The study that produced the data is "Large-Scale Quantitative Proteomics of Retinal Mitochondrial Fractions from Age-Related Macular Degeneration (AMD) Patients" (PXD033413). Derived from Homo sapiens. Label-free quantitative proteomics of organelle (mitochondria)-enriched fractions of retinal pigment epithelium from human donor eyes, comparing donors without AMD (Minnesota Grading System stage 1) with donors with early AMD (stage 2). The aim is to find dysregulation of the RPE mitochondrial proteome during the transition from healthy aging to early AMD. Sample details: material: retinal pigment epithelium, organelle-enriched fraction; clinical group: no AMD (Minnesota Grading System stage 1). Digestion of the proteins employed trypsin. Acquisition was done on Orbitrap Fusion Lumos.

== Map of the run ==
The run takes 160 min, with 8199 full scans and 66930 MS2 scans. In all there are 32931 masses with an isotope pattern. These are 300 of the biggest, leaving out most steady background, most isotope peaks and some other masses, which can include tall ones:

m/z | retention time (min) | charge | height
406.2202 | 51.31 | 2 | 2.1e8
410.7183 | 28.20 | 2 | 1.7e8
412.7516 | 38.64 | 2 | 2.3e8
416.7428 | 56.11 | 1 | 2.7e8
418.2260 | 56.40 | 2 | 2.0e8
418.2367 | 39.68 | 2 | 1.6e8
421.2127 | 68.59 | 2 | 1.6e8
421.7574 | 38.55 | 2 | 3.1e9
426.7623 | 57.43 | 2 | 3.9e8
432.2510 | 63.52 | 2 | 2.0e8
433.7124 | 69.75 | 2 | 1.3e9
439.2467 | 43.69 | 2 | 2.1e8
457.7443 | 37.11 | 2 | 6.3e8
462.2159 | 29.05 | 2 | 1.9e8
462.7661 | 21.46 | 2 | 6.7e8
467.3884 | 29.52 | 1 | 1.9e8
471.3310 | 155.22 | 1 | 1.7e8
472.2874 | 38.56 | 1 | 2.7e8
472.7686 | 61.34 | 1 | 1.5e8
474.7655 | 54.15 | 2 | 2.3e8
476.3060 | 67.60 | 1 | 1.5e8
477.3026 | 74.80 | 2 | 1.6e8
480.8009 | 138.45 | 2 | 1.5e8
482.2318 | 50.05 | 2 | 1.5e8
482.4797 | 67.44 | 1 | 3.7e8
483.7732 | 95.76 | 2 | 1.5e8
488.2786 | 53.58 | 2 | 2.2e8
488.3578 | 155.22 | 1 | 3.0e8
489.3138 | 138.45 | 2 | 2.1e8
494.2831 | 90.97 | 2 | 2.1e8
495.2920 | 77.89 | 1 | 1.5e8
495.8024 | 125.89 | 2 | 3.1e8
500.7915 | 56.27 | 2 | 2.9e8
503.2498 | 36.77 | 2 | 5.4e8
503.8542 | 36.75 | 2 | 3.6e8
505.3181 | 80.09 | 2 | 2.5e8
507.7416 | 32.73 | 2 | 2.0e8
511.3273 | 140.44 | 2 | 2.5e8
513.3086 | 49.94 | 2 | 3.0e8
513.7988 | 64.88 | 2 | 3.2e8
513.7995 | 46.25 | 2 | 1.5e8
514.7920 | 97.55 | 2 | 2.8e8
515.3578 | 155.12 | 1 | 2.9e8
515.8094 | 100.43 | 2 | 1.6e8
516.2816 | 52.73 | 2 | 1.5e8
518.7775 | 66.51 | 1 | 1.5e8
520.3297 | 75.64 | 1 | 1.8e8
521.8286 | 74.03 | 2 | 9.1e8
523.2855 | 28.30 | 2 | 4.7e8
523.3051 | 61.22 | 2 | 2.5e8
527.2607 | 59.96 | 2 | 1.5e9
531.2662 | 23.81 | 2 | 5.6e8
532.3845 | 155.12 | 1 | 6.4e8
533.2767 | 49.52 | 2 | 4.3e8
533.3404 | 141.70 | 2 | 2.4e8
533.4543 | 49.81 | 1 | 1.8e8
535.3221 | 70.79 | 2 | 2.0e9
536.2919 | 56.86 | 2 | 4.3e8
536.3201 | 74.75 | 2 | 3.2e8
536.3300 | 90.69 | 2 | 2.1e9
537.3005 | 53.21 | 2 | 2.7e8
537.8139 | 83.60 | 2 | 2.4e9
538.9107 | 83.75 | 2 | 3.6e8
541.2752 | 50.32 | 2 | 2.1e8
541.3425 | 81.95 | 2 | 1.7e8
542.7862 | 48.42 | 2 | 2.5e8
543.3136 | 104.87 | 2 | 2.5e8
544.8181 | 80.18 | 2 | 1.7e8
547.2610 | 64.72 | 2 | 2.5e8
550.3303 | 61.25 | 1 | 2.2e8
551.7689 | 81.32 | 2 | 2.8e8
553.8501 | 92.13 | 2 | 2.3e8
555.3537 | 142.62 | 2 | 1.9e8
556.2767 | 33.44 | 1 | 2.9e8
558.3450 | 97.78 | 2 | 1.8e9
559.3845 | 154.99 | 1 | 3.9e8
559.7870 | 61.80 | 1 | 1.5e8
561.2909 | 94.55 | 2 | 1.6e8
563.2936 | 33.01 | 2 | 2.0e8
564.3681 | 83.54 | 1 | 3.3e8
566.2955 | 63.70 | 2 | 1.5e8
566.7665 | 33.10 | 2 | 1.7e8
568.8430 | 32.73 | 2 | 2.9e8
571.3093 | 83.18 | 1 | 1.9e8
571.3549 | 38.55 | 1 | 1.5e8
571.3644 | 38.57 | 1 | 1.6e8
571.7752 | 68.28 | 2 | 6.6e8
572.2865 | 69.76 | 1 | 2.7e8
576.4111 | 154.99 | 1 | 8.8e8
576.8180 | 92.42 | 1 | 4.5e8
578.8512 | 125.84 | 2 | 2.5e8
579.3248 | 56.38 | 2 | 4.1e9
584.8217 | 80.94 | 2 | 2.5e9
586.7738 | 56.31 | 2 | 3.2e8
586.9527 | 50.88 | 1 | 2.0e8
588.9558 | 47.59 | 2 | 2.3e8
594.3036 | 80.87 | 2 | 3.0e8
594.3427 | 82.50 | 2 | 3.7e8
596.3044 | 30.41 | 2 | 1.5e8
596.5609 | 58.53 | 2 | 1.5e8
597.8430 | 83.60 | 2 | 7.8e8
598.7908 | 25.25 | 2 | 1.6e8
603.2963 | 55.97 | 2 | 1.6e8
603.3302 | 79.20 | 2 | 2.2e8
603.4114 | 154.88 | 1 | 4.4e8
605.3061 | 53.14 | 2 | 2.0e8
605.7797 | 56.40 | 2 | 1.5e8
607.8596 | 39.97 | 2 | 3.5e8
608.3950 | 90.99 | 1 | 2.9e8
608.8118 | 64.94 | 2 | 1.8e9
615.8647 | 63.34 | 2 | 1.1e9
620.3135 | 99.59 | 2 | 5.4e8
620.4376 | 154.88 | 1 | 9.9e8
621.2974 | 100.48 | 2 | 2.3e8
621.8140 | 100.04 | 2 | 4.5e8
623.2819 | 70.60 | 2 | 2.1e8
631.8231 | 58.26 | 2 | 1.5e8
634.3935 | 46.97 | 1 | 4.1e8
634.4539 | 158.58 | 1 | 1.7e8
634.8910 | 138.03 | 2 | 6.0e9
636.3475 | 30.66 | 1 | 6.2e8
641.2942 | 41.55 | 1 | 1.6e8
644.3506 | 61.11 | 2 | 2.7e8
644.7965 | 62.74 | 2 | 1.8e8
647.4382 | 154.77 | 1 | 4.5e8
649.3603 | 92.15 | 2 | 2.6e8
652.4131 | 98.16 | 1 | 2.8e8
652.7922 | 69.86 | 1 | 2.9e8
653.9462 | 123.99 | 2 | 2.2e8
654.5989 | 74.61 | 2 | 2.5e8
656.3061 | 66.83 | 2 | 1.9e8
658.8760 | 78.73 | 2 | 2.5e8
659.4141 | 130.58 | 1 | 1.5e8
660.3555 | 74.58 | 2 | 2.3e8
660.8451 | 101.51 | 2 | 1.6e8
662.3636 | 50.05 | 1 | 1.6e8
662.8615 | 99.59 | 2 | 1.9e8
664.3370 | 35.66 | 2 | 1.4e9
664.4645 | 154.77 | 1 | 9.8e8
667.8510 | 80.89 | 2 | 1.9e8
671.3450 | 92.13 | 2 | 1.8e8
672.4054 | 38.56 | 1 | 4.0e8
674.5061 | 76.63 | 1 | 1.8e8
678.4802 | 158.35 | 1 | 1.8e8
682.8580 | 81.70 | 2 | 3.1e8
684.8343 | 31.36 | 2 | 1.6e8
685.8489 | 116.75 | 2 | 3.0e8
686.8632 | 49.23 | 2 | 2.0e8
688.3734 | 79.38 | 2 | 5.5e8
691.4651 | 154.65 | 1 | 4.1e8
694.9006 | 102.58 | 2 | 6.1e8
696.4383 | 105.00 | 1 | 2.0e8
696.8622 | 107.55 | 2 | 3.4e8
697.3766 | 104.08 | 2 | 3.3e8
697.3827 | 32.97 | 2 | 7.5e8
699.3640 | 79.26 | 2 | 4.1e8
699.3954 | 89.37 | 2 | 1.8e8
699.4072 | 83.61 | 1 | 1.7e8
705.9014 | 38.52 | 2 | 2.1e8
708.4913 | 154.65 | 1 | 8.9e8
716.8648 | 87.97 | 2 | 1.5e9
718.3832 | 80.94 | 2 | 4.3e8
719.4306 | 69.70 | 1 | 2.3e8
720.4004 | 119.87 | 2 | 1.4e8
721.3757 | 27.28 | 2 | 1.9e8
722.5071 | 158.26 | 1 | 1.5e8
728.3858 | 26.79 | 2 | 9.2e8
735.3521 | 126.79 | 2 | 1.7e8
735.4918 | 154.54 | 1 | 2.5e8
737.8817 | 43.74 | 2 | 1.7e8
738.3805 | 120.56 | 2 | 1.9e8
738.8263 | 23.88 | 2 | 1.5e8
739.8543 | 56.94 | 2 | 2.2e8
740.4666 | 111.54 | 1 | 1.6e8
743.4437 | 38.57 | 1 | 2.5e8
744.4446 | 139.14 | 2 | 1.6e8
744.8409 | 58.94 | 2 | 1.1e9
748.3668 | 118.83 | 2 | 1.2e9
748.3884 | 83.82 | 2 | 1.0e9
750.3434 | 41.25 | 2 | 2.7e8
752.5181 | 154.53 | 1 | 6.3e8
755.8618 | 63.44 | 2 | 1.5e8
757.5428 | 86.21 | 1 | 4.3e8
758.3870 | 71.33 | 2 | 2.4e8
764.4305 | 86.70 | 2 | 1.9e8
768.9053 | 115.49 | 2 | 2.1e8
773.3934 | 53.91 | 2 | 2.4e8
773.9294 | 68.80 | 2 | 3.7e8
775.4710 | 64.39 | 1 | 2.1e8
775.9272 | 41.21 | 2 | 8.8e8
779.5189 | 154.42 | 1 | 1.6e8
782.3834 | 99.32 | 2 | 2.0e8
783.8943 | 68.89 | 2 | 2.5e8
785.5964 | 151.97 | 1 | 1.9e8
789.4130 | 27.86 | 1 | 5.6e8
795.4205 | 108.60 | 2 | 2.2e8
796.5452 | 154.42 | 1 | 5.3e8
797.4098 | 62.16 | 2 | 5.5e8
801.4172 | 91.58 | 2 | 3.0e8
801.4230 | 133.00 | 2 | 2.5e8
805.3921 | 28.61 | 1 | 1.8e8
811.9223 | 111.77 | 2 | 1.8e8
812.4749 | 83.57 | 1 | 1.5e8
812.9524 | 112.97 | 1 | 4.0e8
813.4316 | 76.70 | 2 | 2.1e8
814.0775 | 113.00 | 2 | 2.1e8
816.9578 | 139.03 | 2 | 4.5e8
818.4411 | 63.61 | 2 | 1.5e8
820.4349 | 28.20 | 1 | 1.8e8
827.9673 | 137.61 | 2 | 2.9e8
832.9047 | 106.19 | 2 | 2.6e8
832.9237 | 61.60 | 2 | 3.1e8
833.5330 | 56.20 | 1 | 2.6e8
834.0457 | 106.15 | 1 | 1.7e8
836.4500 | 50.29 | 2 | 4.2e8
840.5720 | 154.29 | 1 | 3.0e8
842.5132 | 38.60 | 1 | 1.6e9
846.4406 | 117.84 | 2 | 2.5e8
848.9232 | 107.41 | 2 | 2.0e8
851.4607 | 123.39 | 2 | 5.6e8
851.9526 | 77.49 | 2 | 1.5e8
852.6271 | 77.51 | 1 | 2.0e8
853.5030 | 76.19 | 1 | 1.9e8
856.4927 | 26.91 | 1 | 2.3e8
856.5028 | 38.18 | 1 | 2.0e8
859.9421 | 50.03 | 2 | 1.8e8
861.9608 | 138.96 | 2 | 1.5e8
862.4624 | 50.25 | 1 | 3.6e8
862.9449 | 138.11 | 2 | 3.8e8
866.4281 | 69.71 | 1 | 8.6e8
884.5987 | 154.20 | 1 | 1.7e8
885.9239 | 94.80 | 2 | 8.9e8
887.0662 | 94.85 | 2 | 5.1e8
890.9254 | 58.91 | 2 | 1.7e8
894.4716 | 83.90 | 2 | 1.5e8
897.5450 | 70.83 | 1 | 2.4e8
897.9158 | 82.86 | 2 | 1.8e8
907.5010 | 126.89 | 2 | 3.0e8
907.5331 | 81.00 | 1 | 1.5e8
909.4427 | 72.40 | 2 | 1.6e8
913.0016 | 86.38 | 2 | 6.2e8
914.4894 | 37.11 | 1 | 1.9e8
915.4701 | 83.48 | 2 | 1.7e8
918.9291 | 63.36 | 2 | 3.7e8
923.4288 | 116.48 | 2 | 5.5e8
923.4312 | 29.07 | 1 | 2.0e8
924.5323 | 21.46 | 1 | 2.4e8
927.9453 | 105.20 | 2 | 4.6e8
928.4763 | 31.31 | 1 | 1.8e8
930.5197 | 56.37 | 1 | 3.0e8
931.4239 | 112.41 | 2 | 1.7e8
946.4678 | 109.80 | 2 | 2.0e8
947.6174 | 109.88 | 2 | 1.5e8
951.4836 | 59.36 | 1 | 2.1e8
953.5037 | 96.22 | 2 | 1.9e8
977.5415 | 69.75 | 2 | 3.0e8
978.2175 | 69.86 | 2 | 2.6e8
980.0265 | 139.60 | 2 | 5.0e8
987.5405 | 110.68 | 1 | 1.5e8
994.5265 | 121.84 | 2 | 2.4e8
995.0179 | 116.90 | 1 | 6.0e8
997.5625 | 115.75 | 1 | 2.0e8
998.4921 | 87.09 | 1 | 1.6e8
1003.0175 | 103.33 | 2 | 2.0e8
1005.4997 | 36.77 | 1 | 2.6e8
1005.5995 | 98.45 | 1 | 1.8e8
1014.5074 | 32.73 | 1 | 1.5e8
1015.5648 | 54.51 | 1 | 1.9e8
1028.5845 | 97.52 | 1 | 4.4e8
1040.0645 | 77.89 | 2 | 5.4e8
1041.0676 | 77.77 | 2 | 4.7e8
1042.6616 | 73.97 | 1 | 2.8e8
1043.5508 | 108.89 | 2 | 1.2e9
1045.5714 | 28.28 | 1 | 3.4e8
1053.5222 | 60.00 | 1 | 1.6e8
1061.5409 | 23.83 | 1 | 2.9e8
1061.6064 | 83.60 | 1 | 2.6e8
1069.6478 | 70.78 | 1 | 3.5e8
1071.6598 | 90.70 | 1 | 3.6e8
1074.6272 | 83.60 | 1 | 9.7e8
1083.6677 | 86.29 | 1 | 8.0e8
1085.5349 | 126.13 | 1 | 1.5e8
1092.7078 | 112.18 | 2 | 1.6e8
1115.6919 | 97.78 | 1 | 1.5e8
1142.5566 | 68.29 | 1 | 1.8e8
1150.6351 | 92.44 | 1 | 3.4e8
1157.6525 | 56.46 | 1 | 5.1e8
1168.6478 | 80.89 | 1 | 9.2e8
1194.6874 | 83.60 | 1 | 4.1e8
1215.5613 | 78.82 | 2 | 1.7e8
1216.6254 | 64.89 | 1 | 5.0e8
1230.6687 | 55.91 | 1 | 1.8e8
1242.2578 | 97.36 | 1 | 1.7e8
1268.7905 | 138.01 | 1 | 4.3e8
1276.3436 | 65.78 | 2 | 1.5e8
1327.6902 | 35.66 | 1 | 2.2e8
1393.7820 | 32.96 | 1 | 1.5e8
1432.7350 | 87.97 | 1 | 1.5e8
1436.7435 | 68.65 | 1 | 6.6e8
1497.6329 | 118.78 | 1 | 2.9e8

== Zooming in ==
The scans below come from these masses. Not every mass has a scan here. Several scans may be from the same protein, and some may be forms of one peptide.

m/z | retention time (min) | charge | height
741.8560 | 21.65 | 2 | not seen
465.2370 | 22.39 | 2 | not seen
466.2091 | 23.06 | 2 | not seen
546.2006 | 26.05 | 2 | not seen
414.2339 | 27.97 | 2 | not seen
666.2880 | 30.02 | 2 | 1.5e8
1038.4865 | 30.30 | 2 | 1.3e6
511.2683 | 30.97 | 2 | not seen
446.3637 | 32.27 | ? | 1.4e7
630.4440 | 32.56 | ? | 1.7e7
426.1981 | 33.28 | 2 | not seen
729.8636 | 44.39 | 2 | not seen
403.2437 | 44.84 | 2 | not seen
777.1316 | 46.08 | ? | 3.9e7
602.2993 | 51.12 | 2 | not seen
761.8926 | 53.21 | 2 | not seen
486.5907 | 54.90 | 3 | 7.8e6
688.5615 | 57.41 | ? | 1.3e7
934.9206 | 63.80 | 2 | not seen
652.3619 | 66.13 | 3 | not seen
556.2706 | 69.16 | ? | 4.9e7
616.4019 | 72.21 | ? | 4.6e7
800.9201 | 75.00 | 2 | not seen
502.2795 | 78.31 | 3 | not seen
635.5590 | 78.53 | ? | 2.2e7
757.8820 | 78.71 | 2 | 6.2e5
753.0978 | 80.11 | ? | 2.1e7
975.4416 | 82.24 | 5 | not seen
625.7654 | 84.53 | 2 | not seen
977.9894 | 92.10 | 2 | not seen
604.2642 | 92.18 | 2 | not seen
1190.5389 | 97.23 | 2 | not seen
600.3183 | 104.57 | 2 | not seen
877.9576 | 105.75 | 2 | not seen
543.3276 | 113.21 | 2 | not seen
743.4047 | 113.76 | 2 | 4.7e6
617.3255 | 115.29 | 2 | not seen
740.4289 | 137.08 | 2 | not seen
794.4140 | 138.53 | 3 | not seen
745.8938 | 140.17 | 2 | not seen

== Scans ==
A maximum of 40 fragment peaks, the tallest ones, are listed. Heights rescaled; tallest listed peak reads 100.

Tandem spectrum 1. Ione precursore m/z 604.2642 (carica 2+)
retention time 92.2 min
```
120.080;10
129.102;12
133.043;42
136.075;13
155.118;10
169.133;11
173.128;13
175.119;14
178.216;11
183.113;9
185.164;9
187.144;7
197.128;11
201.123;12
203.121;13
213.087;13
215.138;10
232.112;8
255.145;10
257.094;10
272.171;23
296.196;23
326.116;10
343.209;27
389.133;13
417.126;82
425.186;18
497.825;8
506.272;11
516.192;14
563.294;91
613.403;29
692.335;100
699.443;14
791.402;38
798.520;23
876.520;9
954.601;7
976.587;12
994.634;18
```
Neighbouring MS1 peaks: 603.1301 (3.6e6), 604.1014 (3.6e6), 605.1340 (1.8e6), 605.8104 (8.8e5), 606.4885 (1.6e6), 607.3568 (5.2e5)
First choice: C[+39.9949]LC[+57.0215]VEGYAPR
Estimated confidence: medium
Protein: Prolow-density lipoprotein receptor-related protein 1 (LRP1, Q07954), if the peptide is right
Assigned peaks: imm C(cam) 133.043, imm Y 136.075, y1 175.119, y2-17 255.145, b2 257.094, y2 272.171, y3 343.209, a3 389.133, b3 417.126, y4 506.272, b4 516.192, y5 563.294, y6 692.335, y7 791.402

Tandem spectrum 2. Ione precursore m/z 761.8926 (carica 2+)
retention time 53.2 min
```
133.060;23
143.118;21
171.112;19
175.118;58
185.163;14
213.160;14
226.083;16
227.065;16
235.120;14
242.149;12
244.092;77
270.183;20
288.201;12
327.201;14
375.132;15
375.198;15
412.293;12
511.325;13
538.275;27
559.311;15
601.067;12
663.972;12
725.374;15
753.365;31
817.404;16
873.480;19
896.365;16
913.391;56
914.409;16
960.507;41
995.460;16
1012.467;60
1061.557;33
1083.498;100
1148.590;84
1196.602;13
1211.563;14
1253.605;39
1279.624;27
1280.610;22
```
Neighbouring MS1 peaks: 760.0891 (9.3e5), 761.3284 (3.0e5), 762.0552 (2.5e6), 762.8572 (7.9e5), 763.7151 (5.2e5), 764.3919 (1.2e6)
First choice: GLVGLAVC[+57.0215]NTPHER
Estimated confidence: high
Protein: NADH dehydrogenase [ubiquinone] 1 alpha subcomplex subunit 5 (NDUFA5, Q16718)
Assigned peaks: a2 143.118, b2 171.112, y1 175.118, internal LV-28 185.163, internal LV 213.160, internal PH 235.120, internal GLA 242.149, b3 270.183, b4 327.201, b6 511.325, y4 538.275, y6 753.365, y7-17 896.365, y7 913.391, y8 1012.467, y9 1083.498, y10 1196.602, y11 1253.605

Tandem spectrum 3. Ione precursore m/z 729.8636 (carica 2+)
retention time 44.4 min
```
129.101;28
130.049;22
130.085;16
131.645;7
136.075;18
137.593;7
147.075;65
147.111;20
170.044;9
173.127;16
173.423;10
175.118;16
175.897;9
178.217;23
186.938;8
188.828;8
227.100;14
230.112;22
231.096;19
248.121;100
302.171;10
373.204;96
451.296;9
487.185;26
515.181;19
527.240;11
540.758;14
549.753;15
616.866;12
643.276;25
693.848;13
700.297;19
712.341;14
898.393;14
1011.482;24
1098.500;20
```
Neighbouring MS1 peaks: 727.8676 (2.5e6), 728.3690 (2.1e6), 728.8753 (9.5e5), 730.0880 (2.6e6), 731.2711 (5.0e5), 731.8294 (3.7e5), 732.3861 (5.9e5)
First choice: FDDHKGPTISLTQ
Estimated confidence: high
Protein: V-type proton ATPase subunit S1 (ATP6AP1, Q15904)
Assigned peaks: y1-17 130.049, y1 147.075, y2-18 230.112, y2-17 231.096, y2 248.121, a4 487.185, b4 515.181, b10-18^2 540.758, b10^2 549.753, b5 643.276, b6 700.297, b8 898.393, b9 1011.482, b10 1098.500

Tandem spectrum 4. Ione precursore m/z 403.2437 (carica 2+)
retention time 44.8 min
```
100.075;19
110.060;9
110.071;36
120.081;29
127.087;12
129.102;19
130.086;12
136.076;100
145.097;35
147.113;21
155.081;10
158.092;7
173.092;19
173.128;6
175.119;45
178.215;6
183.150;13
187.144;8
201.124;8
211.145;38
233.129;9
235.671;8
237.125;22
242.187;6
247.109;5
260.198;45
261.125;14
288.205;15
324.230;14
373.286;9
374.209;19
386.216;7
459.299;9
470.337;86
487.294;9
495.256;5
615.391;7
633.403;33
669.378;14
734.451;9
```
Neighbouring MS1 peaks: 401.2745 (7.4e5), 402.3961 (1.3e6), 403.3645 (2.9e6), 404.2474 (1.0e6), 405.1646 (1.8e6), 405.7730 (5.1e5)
First choice: ATYPLLK
Estimated confidence: high
Protein: Alpha-1,3-mannosyl-glycoprotein 2-beta-N-acetylglucosaminyltransferase (MGAT1, P26572)
Assigned peaks: y1-18 129.102, y1-17 130.086, imm Y 136.076, a2 145.097, y1 147.113, b2-18 155.081, b2 173.092, internal PL-28 183.150, internal PL 211.145, internal YP-28 233.129, y4^2 235.671, y2-18 242.187, y2 260.198, internal YP 261.125, internal PLL 324.230, y3 373.286, internal YPL 374.209, y4 470.337, internal YPLL 487.294, y5 633.403, y6 734.451

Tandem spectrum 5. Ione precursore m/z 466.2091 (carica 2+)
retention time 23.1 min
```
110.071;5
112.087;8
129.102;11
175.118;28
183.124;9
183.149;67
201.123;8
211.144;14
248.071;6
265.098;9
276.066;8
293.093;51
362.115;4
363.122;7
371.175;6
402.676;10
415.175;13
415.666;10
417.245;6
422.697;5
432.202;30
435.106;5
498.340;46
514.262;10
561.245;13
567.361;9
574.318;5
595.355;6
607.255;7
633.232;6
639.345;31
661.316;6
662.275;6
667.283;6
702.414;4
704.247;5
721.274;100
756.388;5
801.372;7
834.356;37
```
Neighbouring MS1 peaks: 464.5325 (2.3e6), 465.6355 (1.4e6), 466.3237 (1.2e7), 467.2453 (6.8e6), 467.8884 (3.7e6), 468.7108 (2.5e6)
First choice: PIC[+57.0215]EPC[+57.0215]R
Estimated confidence: high
Assigned peaks: imm R-17 112.087, y1 175.118, a2 183.149, b2 211.144, b3 371.175, y3-17 415.175, y3 432.202, y4 561.245, y5-17 704.247, y5 721.274, y6 834.356

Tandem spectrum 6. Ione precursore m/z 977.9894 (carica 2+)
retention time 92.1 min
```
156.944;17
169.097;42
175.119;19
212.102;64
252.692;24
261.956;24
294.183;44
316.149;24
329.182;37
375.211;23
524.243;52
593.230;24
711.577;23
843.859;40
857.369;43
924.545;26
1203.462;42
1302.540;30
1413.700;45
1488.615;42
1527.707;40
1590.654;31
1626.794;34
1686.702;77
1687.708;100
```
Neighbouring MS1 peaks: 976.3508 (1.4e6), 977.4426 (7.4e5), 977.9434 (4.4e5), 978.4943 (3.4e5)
First choice: GTAVVNGEFKDLSLDDFK
Estimated confidence: fairly high
Protein: Thioredoxin-dependent peroxide reductase, mitochondrial (PRDX3, P30048)
Assigned peaks: b3-18 212.102, y2 294.183, internal DLS 316.149, b4 329.182, y4 524.243, y12 1413.700, y13 1527.707, y14 1626.794

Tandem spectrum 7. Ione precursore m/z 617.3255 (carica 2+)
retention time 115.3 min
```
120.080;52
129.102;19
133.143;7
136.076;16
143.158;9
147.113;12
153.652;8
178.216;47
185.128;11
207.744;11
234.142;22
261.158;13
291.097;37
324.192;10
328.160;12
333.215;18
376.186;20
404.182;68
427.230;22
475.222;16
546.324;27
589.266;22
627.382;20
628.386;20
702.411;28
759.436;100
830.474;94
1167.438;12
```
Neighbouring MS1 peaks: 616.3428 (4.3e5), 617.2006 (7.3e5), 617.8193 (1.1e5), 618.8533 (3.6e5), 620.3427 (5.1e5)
First choice: [+27.9949]-DFLAGGVAAAVSK
Estimated confidence: fairly high
Protein: ADP/ATP translocase 1 (SLC25A4, P12235)
Assigned peaks: imm F 120.080, y1-18 129.102, y1 147.113, internal LA 185.128, y2 234.142, internal FL 261.158, b2 291.097, y3 333.215, a3 376.186, b3 404.182, b4 475.222, y6 546.324, b6 589.266, y7-18 627.382, y8 702.411, y9 759.436, y10 830.474

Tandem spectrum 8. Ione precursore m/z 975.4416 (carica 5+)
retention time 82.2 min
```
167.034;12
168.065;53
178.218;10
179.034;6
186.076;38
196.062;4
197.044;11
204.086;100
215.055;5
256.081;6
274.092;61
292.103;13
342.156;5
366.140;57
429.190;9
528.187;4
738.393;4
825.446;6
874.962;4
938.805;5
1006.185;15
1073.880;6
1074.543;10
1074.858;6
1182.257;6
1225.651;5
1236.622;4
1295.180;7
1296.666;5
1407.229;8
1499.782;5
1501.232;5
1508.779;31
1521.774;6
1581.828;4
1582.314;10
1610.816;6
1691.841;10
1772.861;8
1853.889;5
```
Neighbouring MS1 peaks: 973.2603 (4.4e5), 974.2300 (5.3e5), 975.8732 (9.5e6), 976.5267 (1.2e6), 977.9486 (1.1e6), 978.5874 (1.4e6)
First choice: FGHSPLVNLTGGLSHASDVVLYHQHK plus an N-glycan near 2060 Da; its composition is open
Estimated confidence: fairly high
Protein: Prolow-density lipoprotein receptor-related protein 1 (LRP1, Q07954)
Assigned peaks: HexNAc-2H2O 168.065, HexNAc-H2O 186.076, HexNAc 204.086, NeuAc-H2O 274.092, NeuAc 292.103, b3 342.156, HexHexNAc 366.140, b4 429.190, Hex2HexNAc 528.187, b7 738.393, y6 825.446, Y1^3 1006.185, Y2^3 1073.880, y10 1225.651, y11 1296.666, Y0^2 1407.229, b15-18 1499.782, Y1^2 1508.779, Y1+Fuc^2 1581.828, b18-18 1772.861

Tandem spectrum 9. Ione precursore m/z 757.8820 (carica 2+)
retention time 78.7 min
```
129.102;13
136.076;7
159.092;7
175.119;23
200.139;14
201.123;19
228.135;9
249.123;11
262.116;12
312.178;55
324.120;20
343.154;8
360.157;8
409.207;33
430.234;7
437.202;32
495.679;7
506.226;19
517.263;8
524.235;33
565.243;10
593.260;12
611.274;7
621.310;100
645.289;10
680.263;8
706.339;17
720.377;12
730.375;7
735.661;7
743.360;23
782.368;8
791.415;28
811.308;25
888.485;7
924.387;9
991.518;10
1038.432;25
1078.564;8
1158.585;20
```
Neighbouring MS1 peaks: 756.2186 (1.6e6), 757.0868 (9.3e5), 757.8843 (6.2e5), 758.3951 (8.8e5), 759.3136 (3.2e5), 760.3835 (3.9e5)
First choice: [-17.0265]-QPDLSSIAVPPDHR
Estimated confidence: high
Protein: Alpha-1,3-mannosyl-glycoprotein 2-beta-N-acetylglucosaminyltransferase (MGAT1, P26572)
Assigned peaks: y1 175.119, internal LS 201.123, y2 312.178, b3 324.120, a4 409.207, b4 437.202, b5-18 506.226, b5 524.235, b6-18 593.260, b6 611.274, y5 621.310, b7-18 706.339, y6 720.377, y7 791.415, b10 991.518, y10 1078.564
Probable co-eluting peptide: EFTVNIMDTC[+57.0215]ER, 2+, precursor 757.83. Ions: y4 565.243, y5 680.263, y6 811.308, y7 924.387, y8 1038.432

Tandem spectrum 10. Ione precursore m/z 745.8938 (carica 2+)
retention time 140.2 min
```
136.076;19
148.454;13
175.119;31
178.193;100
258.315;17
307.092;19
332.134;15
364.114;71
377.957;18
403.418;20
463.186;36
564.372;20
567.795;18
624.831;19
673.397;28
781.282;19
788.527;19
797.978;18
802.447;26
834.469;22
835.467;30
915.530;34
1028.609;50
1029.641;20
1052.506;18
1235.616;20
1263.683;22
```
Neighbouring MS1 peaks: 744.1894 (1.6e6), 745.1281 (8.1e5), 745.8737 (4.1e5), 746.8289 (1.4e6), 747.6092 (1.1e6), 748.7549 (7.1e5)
First choice: [+27.9949]-DYGVLLEGSGLALR
Estimated confidence: fairly high
Protein: Thioredoxin-dependent peroxide reductase, mitochondrial (PRDX3, P30048)
Assigned peaks: imm Y 136.076, y1 175.119, b2 307.092, b3 364.114, b4 463.186, y7 673.397, y8 802.447, y9 915.530, y10 1028.609

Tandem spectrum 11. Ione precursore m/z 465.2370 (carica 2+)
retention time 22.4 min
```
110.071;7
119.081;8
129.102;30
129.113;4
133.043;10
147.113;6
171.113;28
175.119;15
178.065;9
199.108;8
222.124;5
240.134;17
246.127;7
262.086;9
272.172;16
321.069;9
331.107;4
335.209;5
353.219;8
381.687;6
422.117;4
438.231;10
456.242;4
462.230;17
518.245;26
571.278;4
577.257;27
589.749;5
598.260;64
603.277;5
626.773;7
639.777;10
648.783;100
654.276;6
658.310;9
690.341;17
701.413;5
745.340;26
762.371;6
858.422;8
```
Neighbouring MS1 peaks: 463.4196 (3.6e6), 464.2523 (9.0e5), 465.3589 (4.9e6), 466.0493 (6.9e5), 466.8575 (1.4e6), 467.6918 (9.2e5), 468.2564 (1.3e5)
First choice: [-17.0265]-QKIDGTER
Estimated confidence: high
Protein: Prolow-density lipoprotein receptor-related protein 1 (LRP1, Q07954) (or a close relative)
Assigned peaks: imm R 129.113, y1 175.119, b2-18 222.124, b2 240.134, b3-18 335.209, b3 353.219, y4 462.230, y5 577.257, y6 690.341

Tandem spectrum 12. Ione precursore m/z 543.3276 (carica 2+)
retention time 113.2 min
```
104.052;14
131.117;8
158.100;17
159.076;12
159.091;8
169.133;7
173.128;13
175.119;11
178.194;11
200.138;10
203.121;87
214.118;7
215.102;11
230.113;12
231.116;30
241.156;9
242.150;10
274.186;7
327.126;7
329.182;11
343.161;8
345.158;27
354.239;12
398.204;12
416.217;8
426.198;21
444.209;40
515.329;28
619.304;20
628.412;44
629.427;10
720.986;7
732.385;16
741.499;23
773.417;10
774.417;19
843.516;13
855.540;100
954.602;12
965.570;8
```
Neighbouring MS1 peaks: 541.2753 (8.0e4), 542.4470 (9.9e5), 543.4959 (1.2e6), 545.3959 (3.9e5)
First choice: MVNLLQIVR
Estimated confidence: high
Protein: NADH dehydrogenase [ubiquinone] 1 beta subcomplex subunit 1 (NDUFB1, O75438)
Assigned peaks: imm M 104.052, y1 175.119, a2 203.121, internal VN 214.118, b2 231.116, internal LQ 242.150, y2 274.186, b3 345.158, y4 515.329, y5 628.412, y6 741.499, y7 855.540, y8 954.602

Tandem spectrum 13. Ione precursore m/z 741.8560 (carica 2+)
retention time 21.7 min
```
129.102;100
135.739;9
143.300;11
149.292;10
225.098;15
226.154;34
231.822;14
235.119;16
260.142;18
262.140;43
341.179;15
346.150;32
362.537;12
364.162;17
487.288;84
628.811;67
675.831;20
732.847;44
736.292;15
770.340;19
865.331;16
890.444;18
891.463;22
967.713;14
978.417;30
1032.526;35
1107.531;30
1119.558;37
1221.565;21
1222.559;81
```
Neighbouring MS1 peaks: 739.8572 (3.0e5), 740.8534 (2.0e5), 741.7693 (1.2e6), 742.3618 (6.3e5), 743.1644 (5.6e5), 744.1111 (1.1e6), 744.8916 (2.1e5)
First choice: EPHSSDTELPKDK
Estimated confidence: fairly high
Protein: Heat shock 70 kDa protein 13 (HSPA13, P48723)
Assigned peaks: y1-18 129.102, internal HS 225.098, internal PK 226.154, internal PH 235.119, y2 262.140, b3-18 346.150, b3 364.162, y4 487.288, y11^2 628.811, precursor-18^2 732.847, b7-18 736.292, b8-18 865.331, b9-18 978.417, y9 1032.526, y10 1119.558, b11 1221.565

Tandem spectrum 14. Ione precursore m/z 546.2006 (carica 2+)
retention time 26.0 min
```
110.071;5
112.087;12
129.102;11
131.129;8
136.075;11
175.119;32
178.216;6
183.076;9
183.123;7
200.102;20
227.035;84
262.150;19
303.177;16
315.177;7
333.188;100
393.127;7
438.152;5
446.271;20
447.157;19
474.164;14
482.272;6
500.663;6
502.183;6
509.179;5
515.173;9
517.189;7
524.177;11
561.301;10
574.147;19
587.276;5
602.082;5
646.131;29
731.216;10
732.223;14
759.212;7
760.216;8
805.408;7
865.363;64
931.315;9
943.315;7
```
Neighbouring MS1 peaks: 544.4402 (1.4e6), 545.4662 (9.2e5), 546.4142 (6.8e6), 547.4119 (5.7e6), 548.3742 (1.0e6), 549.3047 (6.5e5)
First choice: AQYDDIASR, carrying an iron(III) ion in place of three protons (+52.911 Da) at an undetermined site
Estimated confidence: fairly high
Assigned peaks: imm R-17 112.087, imm Y 136.075, y1 175.119, b2-17 183.076, b2 200.102, y2 262.150, y3-18 315.177, y3 333.188, y4 446.271, y5 561.301, b5 646.131, a6 731.216, b6 759.212

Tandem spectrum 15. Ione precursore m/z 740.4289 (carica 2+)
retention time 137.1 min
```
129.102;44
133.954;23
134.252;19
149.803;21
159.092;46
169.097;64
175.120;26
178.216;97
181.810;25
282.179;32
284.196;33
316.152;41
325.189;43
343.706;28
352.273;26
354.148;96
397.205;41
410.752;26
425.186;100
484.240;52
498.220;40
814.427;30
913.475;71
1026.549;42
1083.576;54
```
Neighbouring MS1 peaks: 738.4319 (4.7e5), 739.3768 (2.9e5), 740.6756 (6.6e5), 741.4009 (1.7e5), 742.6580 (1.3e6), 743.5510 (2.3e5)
First choice: LGLLGLAN[-17.0265]SLAIEGR
Estimated confidence: very low
Protein: Peroxisomal multifunctional enzyme type 2 (HSD17B4, P51659), if the peptide is right
Assigned peaks: y1 175.120, b3 284.196, y9 913.475, y10 1026.549, y11 1083.576

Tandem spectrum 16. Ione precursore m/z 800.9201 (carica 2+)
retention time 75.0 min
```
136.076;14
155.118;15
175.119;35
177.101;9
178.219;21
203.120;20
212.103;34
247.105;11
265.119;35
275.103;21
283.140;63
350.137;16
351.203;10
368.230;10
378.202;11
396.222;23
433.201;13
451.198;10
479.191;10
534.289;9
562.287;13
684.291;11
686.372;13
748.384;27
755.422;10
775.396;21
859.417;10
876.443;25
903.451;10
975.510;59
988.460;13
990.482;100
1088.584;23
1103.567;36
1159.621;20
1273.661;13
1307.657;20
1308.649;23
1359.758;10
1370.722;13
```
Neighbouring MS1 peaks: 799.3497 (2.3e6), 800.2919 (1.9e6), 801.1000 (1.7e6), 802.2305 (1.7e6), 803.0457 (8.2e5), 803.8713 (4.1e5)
First choice: VMPNAIVQS[+27.9949]VGVSSGK
Estimated confidence: medium
Alternatives: VMPNAIVQSVGVSS[+27.9949]GK (very low); VMPNAIVQSVGVS[+27.9949]SGK (very low)
Protein: Apoptosis-inducing factor 1, mitochondrial (AIFM1, O95831)
Assigned peaks, taking the likeliest candidate: a2 203.120, internal PNA 283.140, y4 378.202, internal PNAI 396.222, y6 534.289, y8 748.384, y9-17 859.417, y9 876.443, y10 975.510, y11 1088.584, y12 1159.621, y13 1273.661, y14 1370.722

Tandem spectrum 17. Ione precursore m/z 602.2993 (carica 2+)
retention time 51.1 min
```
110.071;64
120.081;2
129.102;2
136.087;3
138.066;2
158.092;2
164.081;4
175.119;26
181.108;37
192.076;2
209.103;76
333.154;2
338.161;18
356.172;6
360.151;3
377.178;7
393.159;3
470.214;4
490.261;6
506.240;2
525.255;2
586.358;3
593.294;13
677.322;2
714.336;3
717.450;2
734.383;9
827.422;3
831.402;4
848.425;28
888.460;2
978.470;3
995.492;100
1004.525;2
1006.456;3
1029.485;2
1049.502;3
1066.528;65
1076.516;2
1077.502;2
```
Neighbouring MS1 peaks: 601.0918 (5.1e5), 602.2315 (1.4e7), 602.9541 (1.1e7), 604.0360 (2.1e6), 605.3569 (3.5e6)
First choice: HAFNMLISDR
Estimated confidence: high
Protein: Polypeptide N-acetylgalactosaminyltransferase 11 (GALNT11, Q8NCW6)
Assigned peaks: imm H 110.071, imm F 120.081, y1-17 158.092, y1 175.119, a2 181.108, b2 209.103, internal AFN 333.154, b3-18 338.161, b3 356.172, y3-17 360.151, y3 377.178, internal FNM 393.159, b4 470.214, y4 490.261, b9-18^2 506.240, y9-17^2 525.255, precursor-18^2 593.294, b6 714.336, y6 734.383, b7 827.422, y7-17 831.402, y7 848.425, y8-17 978.470, y8 995.492, b9 1029.485, y9-17 1049.502, y9 1066.528

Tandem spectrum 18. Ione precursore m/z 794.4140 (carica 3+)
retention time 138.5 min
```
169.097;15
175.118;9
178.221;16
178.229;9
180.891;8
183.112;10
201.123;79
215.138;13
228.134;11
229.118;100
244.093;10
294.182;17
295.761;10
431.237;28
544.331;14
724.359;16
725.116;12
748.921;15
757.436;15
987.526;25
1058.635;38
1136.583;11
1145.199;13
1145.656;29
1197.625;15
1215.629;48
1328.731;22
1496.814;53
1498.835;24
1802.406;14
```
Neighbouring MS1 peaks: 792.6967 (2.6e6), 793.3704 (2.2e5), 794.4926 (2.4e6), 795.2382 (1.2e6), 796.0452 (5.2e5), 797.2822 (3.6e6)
First choice: VELSDVQNPAIS[+27.9949]ITENVLHFK
Estimated confidence: low
Protein: Very-long-chain (3R)-3-hydroxyacyl-CoA dehydratase 3 (HACD3, Q9P035), if the peptide is right
Assigned peaks: internal PA 169.097, a2 201.123, internal IT 215.138, internal VQ 228.134, b2 229.118, internal EN 244.093, y2 294.182, y3 431.237, y4 544.331, y13^2 748.921, y6 757.436, y8 987.526, y10-18 1197.625, y10 1215.629, y11 1328.731, y13 1496.814

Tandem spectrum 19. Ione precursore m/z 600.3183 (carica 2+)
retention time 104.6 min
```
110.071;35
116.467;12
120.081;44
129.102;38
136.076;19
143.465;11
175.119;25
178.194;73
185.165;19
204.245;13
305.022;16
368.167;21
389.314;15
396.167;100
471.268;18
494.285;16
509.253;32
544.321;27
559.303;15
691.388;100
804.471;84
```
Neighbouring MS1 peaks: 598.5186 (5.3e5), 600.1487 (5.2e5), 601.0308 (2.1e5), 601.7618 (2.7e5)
First choice: [-17.0265]-QFHLFQLQR
Estimated confidence: high
Protein: Cullin-9 (CUL9, Q8IWT3)
Assigned peaks: imm H 110.071, imm F 120.081, y1 175.119, b3 396.167, y7^2 471.268, b4 509.253, y4 544.321, y5 691.388, y6 804.471

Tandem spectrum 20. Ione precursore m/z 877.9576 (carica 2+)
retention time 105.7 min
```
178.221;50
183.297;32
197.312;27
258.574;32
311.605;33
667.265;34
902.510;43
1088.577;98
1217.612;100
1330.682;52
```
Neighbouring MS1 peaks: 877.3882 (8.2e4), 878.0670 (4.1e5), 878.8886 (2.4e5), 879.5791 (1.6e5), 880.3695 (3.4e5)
First choice: [-17.0265]-QKGQIEGEVDLIGMVR
Estimated confidence: fairly high
Protein: Surfeit locus protein 1 (SURF1, Q15526)
Assigned peaks: y8 902.510, y10 1088.577, y11 1217.612, y12 1330.682

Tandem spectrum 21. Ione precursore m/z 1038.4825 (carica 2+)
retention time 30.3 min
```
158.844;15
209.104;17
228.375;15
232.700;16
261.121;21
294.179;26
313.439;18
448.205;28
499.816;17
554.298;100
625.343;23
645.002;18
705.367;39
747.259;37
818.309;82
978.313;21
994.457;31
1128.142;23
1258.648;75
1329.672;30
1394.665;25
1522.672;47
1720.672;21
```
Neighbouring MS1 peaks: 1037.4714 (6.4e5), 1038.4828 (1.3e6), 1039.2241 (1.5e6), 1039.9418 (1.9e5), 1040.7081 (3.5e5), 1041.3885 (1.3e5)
First choice: STSSSC[+57.0215]HAPAVTQHAPYFK
Estimated confidence: fairly high
Protein: Thioredoxin-dependent peroxide reductase, mitochondrial (PRDX3, P30048)
Assigned peaks: internal HA 209.104, internal PY 261.121, y2 294.179, y4 554.298, y5 625.343, b7 747.259, b8 818.309, y11 1258.648, y12 1329.672, b15 1522.672

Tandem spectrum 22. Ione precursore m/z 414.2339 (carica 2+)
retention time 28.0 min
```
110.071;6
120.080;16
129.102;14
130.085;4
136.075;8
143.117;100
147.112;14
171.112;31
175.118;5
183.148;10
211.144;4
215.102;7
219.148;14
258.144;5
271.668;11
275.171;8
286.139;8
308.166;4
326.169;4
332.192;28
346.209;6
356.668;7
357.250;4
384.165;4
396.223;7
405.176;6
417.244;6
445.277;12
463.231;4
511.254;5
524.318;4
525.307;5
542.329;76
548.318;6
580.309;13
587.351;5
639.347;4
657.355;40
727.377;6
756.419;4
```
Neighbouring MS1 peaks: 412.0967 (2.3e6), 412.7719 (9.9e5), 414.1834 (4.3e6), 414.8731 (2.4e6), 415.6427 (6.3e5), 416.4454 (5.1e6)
First choice: AVDPLGQK
Estimated confidence: high
Protein: Polypeptide N-acetylgalactosaminyltransferase 11 (GALNT11, Q8NCW6)
Assigned peaks: y1-18 129.102, y1-17 130.085, a2 143.117, y1 147.112, b2 171.112, internal PL-28 183.148, internal PL 211.144, internal VD 215.102, a3 258.144, y5^2 271.668, y2 275.171, b3 286.139, internal DPL 326.169, y3 332.192, internal PLGQ 396.223, y4 445.277, y5-17 525.307, y5 542.329, y6-18 639.347, y6 657.355, y7 756.419
Probable co-eluting peptide: VFYAAGAK, 2+, precursor 413.73. Ions: y4 346.209, y5 417.244, y6 580.309, y7 727.377

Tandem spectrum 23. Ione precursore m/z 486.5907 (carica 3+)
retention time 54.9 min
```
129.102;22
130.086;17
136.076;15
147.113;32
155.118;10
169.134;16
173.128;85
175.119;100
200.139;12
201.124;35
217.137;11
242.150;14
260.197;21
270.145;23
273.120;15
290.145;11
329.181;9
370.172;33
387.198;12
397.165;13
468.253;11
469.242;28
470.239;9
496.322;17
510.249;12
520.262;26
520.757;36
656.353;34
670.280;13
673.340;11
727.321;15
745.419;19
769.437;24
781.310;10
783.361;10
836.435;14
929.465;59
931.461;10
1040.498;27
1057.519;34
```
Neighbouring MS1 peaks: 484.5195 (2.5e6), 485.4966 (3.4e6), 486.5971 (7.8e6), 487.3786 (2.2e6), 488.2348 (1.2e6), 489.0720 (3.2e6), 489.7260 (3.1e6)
First choice: LSSIQC[+57.0215]IC[+57.0215]HVIK
Estimated confidence: high
Protein: Endoplasmic reticulum transmembrane helix translocase (ATP13A1, Q9HD20)
Assigned peaks: y1-18 129.102, y1-17 130.086, y1 147.113, a2 173.128, b2 201.124, internal IQ 242.150, y2 260.197, b3-18 270.145, internal SIQ 329.181, internal C[+57.0215]HV 397.165, y4 496.322, internal IC[+57.0215]HV 510.249, y8-17^2 520.757, y5 656.353, y6 769.437, y7 929.465, y8-17 1040.498, y8 1057.519

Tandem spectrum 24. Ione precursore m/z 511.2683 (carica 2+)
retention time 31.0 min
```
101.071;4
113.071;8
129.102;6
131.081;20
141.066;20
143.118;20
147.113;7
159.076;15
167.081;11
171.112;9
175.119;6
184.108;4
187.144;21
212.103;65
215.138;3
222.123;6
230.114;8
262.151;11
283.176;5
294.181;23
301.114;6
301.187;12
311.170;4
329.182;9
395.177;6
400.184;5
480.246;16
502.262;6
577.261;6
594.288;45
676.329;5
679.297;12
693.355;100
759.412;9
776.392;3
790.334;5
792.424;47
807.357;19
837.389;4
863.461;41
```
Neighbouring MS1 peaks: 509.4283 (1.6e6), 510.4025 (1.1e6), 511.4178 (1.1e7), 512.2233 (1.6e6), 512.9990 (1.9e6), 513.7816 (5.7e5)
Compared with scan 6, the neutral mass is about 933.44 Da lighter. Shared peaks include scan 6's b4 and y2. Moved by the same mass: that scan's y12 to 480.246 (y4 here), y14 to 693.355 (y6 here).
First choice: GTAVVNGEFK
Estimated confidence: high
Protein: Thioredoxin-dependent peroxide reductase, mitochondrial (PRDX3, P30048)
Assigned peaks: y1-18 129.102, a2 131.081, b2-18 141.066, internal AV-28 143.118, y1 147.113, b2 159.076, internal AV 171.112, b3-18 212.103, b3 230.114, y2 294.181, internal NGE 301.114, a4 301.187, b4-18 311.170, b4 329.182, internal VNGE 400.184, y4 480.246, precursor-18^2 502.262, y5-17 577.261, y5 594.288, y6-17 676.329, y6 693.355, y7 792.424, y8 863.461

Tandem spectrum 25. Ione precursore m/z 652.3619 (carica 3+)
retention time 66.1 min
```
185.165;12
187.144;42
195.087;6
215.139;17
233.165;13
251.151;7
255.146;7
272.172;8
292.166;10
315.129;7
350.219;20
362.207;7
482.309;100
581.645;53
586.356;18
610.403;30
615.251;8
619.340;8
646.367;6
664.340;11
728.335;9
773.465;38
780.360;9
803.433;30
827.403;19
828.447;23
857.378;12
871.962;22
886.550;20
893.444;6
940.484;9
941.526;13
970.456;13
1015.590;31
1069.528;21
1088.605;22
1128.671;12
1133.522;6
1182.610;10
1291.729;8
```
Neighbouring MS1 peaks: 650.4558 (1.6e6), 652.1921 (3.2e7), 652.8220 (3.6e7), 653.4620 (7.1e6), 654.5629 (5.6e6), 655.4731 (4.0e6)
First choice: VLHGEQYLELYKPLPR
Estimated confidence: high
Protein: Peroxisomal multifunctional enzyme type 2 (HSD17B4, P51659)
Assigned peaks: a2 185.165, internal HG 195.087, internal LH 251.151, y2-17 255.146, y2 272.172, internal YK 292.166, internal GEQ 315.129, b3 350.219, y4 482.309, y14^3 581.645, y5 610.403, y15^3 619.340, y10^2 646.367, b6 664.340, y6 773.465, y13^2 803.433, b7 827.403, y14^2 871.962, y7 886.550, b8 940.484, y8 1015.590, b9 1069.528, y9 1128.671, b10 1182.610, y10 1291.729

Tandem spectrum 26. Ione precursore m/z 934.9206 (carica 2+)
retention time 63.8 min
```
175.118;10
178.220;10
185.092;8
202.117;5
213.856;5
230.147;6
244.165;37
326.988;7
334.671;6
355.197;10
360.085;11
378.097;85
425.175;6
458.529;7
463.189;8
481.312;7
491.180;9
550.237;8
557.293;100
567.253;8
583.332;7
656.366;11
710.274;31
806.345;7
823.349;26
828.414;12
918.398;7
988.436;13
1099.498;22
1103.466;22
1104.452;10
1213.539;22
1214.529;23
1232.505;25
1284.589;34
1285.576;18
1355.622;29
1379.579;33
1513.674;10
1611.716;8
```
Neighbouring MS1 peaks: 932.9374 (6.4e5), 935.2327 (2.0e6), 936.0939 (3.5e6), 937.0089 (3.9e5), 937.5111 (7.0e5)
First choice: GGGSPSAAANYLLC[+57.0215]TNC[+57.0215]R
Estimated confidence: high
Protein: Sestrin-3 (SESN3, P58005)
Assigned peaks: y1 175.118, b6-18 425.175, y4 550.237, b8-18 567.253, y5 710.274, y6 823.349, y8 1099.498, y9 1213.539, y10 1284.589, y11 1355.622, y13 1513.674
Probable co-eluting peptide: DDM[+15.9949]IFEDC[+57.0215]GDVPSEPK, 2+, precursor 935.38. Ions: y2 244.165, b3 378.097, b4 491.180, y5 557.293, y9 988.436, y10 1103.466, y11 1232.505, y12 1379.579

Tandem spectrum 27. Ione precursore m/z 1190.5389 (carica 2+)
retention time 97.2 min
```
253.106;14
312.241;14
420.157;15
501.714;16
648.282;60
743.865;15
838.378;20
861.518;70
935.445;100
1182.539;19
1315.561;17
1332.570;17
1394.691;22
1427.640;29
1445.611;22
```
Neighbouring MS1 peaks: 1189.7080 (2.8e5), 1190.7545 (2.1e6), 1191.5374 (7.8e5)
First choice: C[+39.9949]YINSDLHSSATIPFQEEGTK
Estimated confidence: low
Protein: Connector enhancer of kinase suppressor of ras 3 (CNKSR3, Q6P9H4), if the peptide is right
Assigned peaks: b3 420.157, y7 838.378, y8 935.445, b12 1332.570, y13 1394.691, b13-18 1427.640, b13 1445.611

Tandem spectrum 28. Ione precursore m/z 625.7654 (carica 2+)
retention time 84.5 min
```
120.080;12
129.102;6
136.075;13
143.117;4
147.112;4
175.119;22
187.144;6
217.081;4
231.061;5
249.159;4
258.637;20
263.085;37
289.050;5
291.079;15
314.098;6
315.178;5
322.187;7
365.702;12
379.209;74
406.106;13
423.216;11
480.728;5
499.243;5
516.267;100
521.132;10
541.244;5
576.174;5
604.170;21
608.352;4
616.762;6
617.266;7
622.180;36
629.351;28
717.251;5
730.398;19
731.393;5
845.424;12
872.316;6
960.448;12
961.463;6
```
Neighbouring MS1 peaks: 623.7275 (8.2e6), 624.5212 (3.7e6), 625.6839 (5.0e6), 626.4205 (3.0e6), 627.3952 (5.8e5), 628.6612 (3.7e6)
First choice: C[+39.9949]FDDTIHGFR
Estimated confidence: medium
Protein: Oxysterol-binding protein-related protein 1 (OSBPL1A, Q9BXW6), if the peptide is right
Assigned peaks: imm F 120.080, y1 175.119, internal DT 217.081, internal DD 231.061, a2 263.085, b2 291.079, y5^2 315.178, y2 322.187, y6^2 365.702, y3 379.209, b3 406.106, y7^2 423.216, y8^2 480.728, y4-17 499.243, y4 516.267, b4 521.132, b5-18 604.170, precursor-18^2 616.762, precursor-18^2 iso1 617.266, b5 622.180, y5 629.351, b6-18 717.251, y6 730.398, y7 845.424, b7 872.316, y8 960.448

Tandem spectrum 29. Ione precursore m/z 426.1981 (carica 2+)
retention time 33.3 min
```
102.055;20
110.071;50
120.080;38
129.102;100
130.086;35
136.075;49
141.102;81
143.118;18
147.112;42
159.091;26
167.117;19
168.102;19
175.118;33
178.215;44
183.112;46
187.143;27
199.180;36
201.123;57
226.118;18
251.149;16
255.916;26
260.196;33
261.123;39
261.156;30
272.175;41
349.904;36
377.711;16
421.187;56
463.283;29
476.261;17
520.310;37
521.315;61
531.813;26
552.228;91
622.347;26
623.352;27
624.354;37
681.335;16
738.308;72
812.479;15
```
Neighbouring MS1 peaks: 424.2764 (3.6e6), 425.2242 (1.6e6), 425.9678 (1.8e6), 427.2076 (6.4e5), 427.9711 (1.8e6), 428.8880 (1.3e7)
First choice: IWMC[+57.0215]GGK
Estimated confidence: high
Protein: Polypeptide N-acetylgalactosaminyltransferase 11 (GALNT11, Q8NCW6)
Assigned peaks: y1-18 129.102, y1-17 130.086, y1 147.112, imm W 159.091, y3 261.156, a2 272.175, y4 421.187, y5 552.228, y6 738.308

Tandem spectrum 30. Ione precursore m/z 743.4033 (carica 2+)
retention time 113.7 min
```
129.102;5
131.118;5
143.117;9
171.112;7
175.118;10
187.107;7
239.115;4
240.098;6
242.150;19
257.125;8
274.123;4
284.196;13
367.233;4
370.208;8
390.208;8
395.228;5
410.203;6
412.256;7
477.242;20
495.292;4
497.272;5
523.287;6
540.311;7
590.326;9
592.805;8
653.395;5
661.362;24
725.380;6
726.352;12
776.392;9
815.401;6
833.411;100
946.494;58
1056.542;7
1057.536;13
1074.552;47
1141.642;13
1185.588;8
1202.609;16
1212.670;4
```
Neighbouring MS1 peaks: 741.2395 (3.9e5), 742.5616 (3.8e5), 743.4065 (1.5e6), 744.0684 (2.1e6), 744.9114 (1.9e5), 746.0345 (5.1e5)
First choice: GLLQQIGDALSSQR
Estimated confidence: high
Protein: Alpha-1,3-mannosyl-glycoprotein 2-beta-N-acetylglucosaminyltransferase (MGAT1, P26572)
Assigned peaks: a2 143.117, b2 171.112, y1 175.118, internal LQ 242.150, internal QQ 257.125, b3 284.196, internal LQQ 370.208, y3 390.208, b4-17 395.228, b4 412.256, y4 477.242, b5-17 523.287, b5 540.311, y5 590.326, y11-18^2 592.805, b6 653.395, y6 661.362, y7 776.392, y8-18 815.401, y8 833.411, y9 946.494, y10-18 1056.542, y10-17 1057.536, y10 1074.552, y11-17 1185.588, y11 1202.609

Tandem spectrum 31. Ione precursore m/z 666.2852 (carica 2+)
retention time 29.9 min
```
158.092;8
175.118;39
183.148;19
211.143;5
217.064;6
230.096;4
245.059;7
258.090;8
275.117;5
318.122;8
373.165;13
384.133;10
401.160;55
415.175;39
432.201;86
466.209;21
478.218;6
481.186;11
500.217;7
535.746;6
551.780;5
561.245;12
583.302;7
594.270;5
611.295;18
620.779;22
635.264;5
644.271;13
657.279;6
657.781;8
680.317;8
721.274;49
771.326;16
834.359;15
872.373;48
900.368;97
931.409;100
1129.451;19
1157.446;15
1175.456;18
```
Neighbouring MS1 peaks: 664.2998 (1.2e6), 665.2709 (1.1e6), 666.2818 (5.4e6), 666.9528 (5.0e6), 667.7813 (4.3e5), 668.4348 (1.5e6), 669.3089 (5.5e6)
Compared with scan 5, this peptide measures about 400.15 Da heavier. The peaks in common include that scan's y1, y3, y4, y5 and y6. Shifted by that mass: scan 5's b2 to 611.295 (b5 here), b3 to 771.326 (b6 here).
First choice: C[+39.9949]TRPIC[+57.0215]EPC[+57.0215]R
Estimated confidence: medium
Assigned peaks: y1-17 158.092, y1 175.118, internal PI-28 183.148, internal PI 211.143, a2 217.064, internal PC[+57.0215]-28 230.096, b2 245.059, internal PC[+57.0215] 258.090, y2-17 318.122, a3 373.165, b3-17 384.133, b3 401.160, y3-17 415.175, y3 432.201, y7^2 466.209, b4-17 481.186, internal PIC[+57.0215]E 500.217, y8-17^2 535.746, y4 561.245, a5 583.302, b5-17 594.270, b5 611.295, precursor-18^2 657.279, precursor-18^2 iso1 657.781, y5 721.274, b6 771.326, y6 834.359, a7 872.373, b7 900.368, y7 931.409, a9 1129.451, b9 1157.446

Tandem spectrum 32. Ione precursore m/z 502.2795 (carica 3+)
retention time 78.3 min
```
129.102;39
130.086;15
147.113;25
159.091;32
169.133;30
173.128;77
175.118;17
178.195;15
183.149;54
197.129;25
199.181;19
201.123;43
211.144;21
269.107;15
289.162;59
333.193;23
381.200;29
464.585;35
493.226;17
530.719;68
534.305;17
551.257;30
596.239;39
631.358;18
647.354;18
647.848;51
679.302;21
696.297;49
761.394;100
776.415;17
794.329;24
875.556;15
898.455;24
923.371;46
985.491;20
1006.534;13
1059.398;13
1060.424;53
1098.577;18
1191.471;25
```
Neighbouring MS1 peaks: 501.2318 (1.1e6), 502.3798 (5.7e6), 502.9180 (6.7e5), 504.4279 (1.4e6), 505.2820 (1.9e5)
First choice: LPPVLSHPIFDNR
Estimated confidence: high
Protein: Transcription factor p65 (RELA, Q04206)
Assigned peaks: y1 175.118, a2 183.149, b2 211.144, y2 289.162, y6^2 381.200, y12^3 464.585, internal PVLSH 534.305, y4 551.257, internal PPVLSH 631.358, y11^2 647.848, y6 761.394, y7 898.455, y8 985.491, y9 1098.577
Probable co-eluting peptide: ISIMHEDWC[+57.0215]WK, 3+, precursor 502.23. Ions: y1 147.113, b2 201.123, y2 333.193, y3 493.226, y4 679.302, y5 794.329, y6 923.371, y7 1060.424, y8 1191.471

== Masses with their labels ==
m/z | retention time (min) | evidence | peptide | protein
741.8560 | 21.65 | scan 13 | EPHSSDTELPKDK | HSPA13
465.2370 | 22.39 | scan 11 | [-17.0265]-QKIDGTER | LRP1 (or a close relative)
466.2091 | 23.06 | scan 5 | PIC[+57.0215]EPC[+57.0215]R | -
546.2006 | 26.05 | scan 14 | AQYDDIASR and an iron(III) ion in place of three protons (+52.911 Da), position not fixed by the fragments | -
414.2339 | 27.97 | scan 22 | AVDPLGQK | GALNT11
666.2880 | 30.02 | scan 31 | C[+39.9949]TRPIC[+57.0215]EPC[+57.0215]R (uncertain) | -
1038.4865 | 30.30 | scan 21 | STSSSC[+57.0215]HAPAVTQHAPYFK | PRDX3
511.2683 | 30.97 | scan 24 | GTAVVNGEFK | PRDX3
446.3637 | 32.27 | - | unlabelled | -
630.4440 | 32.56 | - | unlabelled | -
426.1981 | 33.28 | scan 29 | IWMC[+57.0215]GGK | GALNT11
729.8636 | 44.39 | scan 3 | FDDHKGPTISLTQ | ATP6AP1
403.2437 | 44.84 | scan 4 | ATYPLLK | MGAT1
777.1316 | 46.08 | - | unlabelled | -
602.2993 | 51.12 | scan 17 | HAFNMLISDR | GALNT11
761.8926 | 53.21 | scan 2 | GLVGLAVC[+57.0215]NTPHER | NDUFA5
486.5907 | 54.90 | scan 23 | LSSIQC[+57.0215]IC[+57.0215]HVIK | ATP13A1
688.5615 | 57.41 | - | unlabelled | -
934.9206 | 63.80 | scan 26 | GGGSPSAAANYLLC[+57.0215]TNC[+57.0215]R | SESN3
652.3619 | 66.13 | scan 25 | VLHGEQYLELYKPLPR | HSD17B4
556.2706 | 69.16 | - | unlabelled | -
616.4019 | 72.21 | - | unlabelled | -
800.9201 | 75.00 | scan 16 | VMPNAIVQS[+27.9949]VGVSSGK (site uncertain) | AIFM1
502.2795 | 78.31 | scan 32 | LPPVLSHPIFDNR | RELA
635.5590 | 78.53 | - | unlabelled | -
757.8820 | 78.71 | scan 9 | [-17.0265]-QPDLSSIAVPPDHR | MGAT1
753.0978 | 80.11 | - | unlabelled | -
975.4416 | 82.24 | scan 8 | FGHSPLVNLTGGLSHASDVVLYHQHK with an N-glycan of about 2060 Da, composition not settled | LRP1
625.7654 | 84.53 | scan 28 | C[+39.9949]FDDTIHGFR (uncertain) | OSBPL1A, if the peptide is right
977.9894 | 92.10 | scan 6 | GTAVVNGEFKDLSLDDFK | PRDX3
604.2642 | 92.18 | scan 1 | C[+39.9949]LC[+57.0215]VEGYAPR (uncertain) | LRP1, if the peptide is right
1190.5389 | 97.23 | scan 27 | C[+39.9949]YINSDLHSSATIPFQEEGTK (only a guess) | CNKSR3, if the peptide is right
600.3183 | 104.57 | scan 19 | [-17.0265]-QFHLFQLQR | CUL9
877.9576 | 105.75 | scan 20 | [-17.0265]-QKGQIEGEVDLIGMVR | SURF1
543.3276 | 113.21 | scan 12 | MVNLLQIVR | NDUFB1
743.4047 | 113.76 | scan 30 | GLLQQIGDALSSQR | MGAT1
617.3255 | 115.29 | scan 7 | [+27.9949]-DFLAGGVAAAVSK | SLC25A4
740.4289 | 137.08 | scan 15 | LGLLGLAN[-17.0265]SLAIEGR (only a guess) | HSD17B4, if the peptide is right
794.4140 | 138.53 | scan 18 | VELSDVQNPAIS[+27.9949]ITENVLHFK (only a guess) | HACD3, if the peptide is right
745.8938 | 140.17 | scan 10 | [+27.9949]-DYGVLLEGSGLALR | PRDX3

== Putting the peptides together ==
- Scans 4, 9 and 30: 3 peptides of Alpha-1,3-mannosyl-glycoprotein 2-beta-N-acetylglucosaminyltransferase (MGAT1, P26572). These scans cover residues 70-83, 164-177 and 224-230 of its 445 residues.
- Scans 6, 10, 21 and 24: 4 peptides of Thioredoxin-dependent peroxide reductase, mitochondrial (PRDX3, P30048). These scans cover residues 55-91 and 171-184 of its 256 residues.
- Scans 8 and 11: 2 peptides of Prolow-density lipoprotein receptor-related protein 1 (LRP1, Q07954). These scans cover residues 586-593 and 4118-4143 of its 4544 residues. 1 of the peptides could also come from a close relative. Scan 1 may belong here too.
- Scans 17, 22 and 29: 3 peptides of Polypeptide N-acetylgalactosaminyltransferase 11 (GALNT11, Q8NCW6). These scans cover residues 117-126, 361-367 and 581-588 of its 608 residues.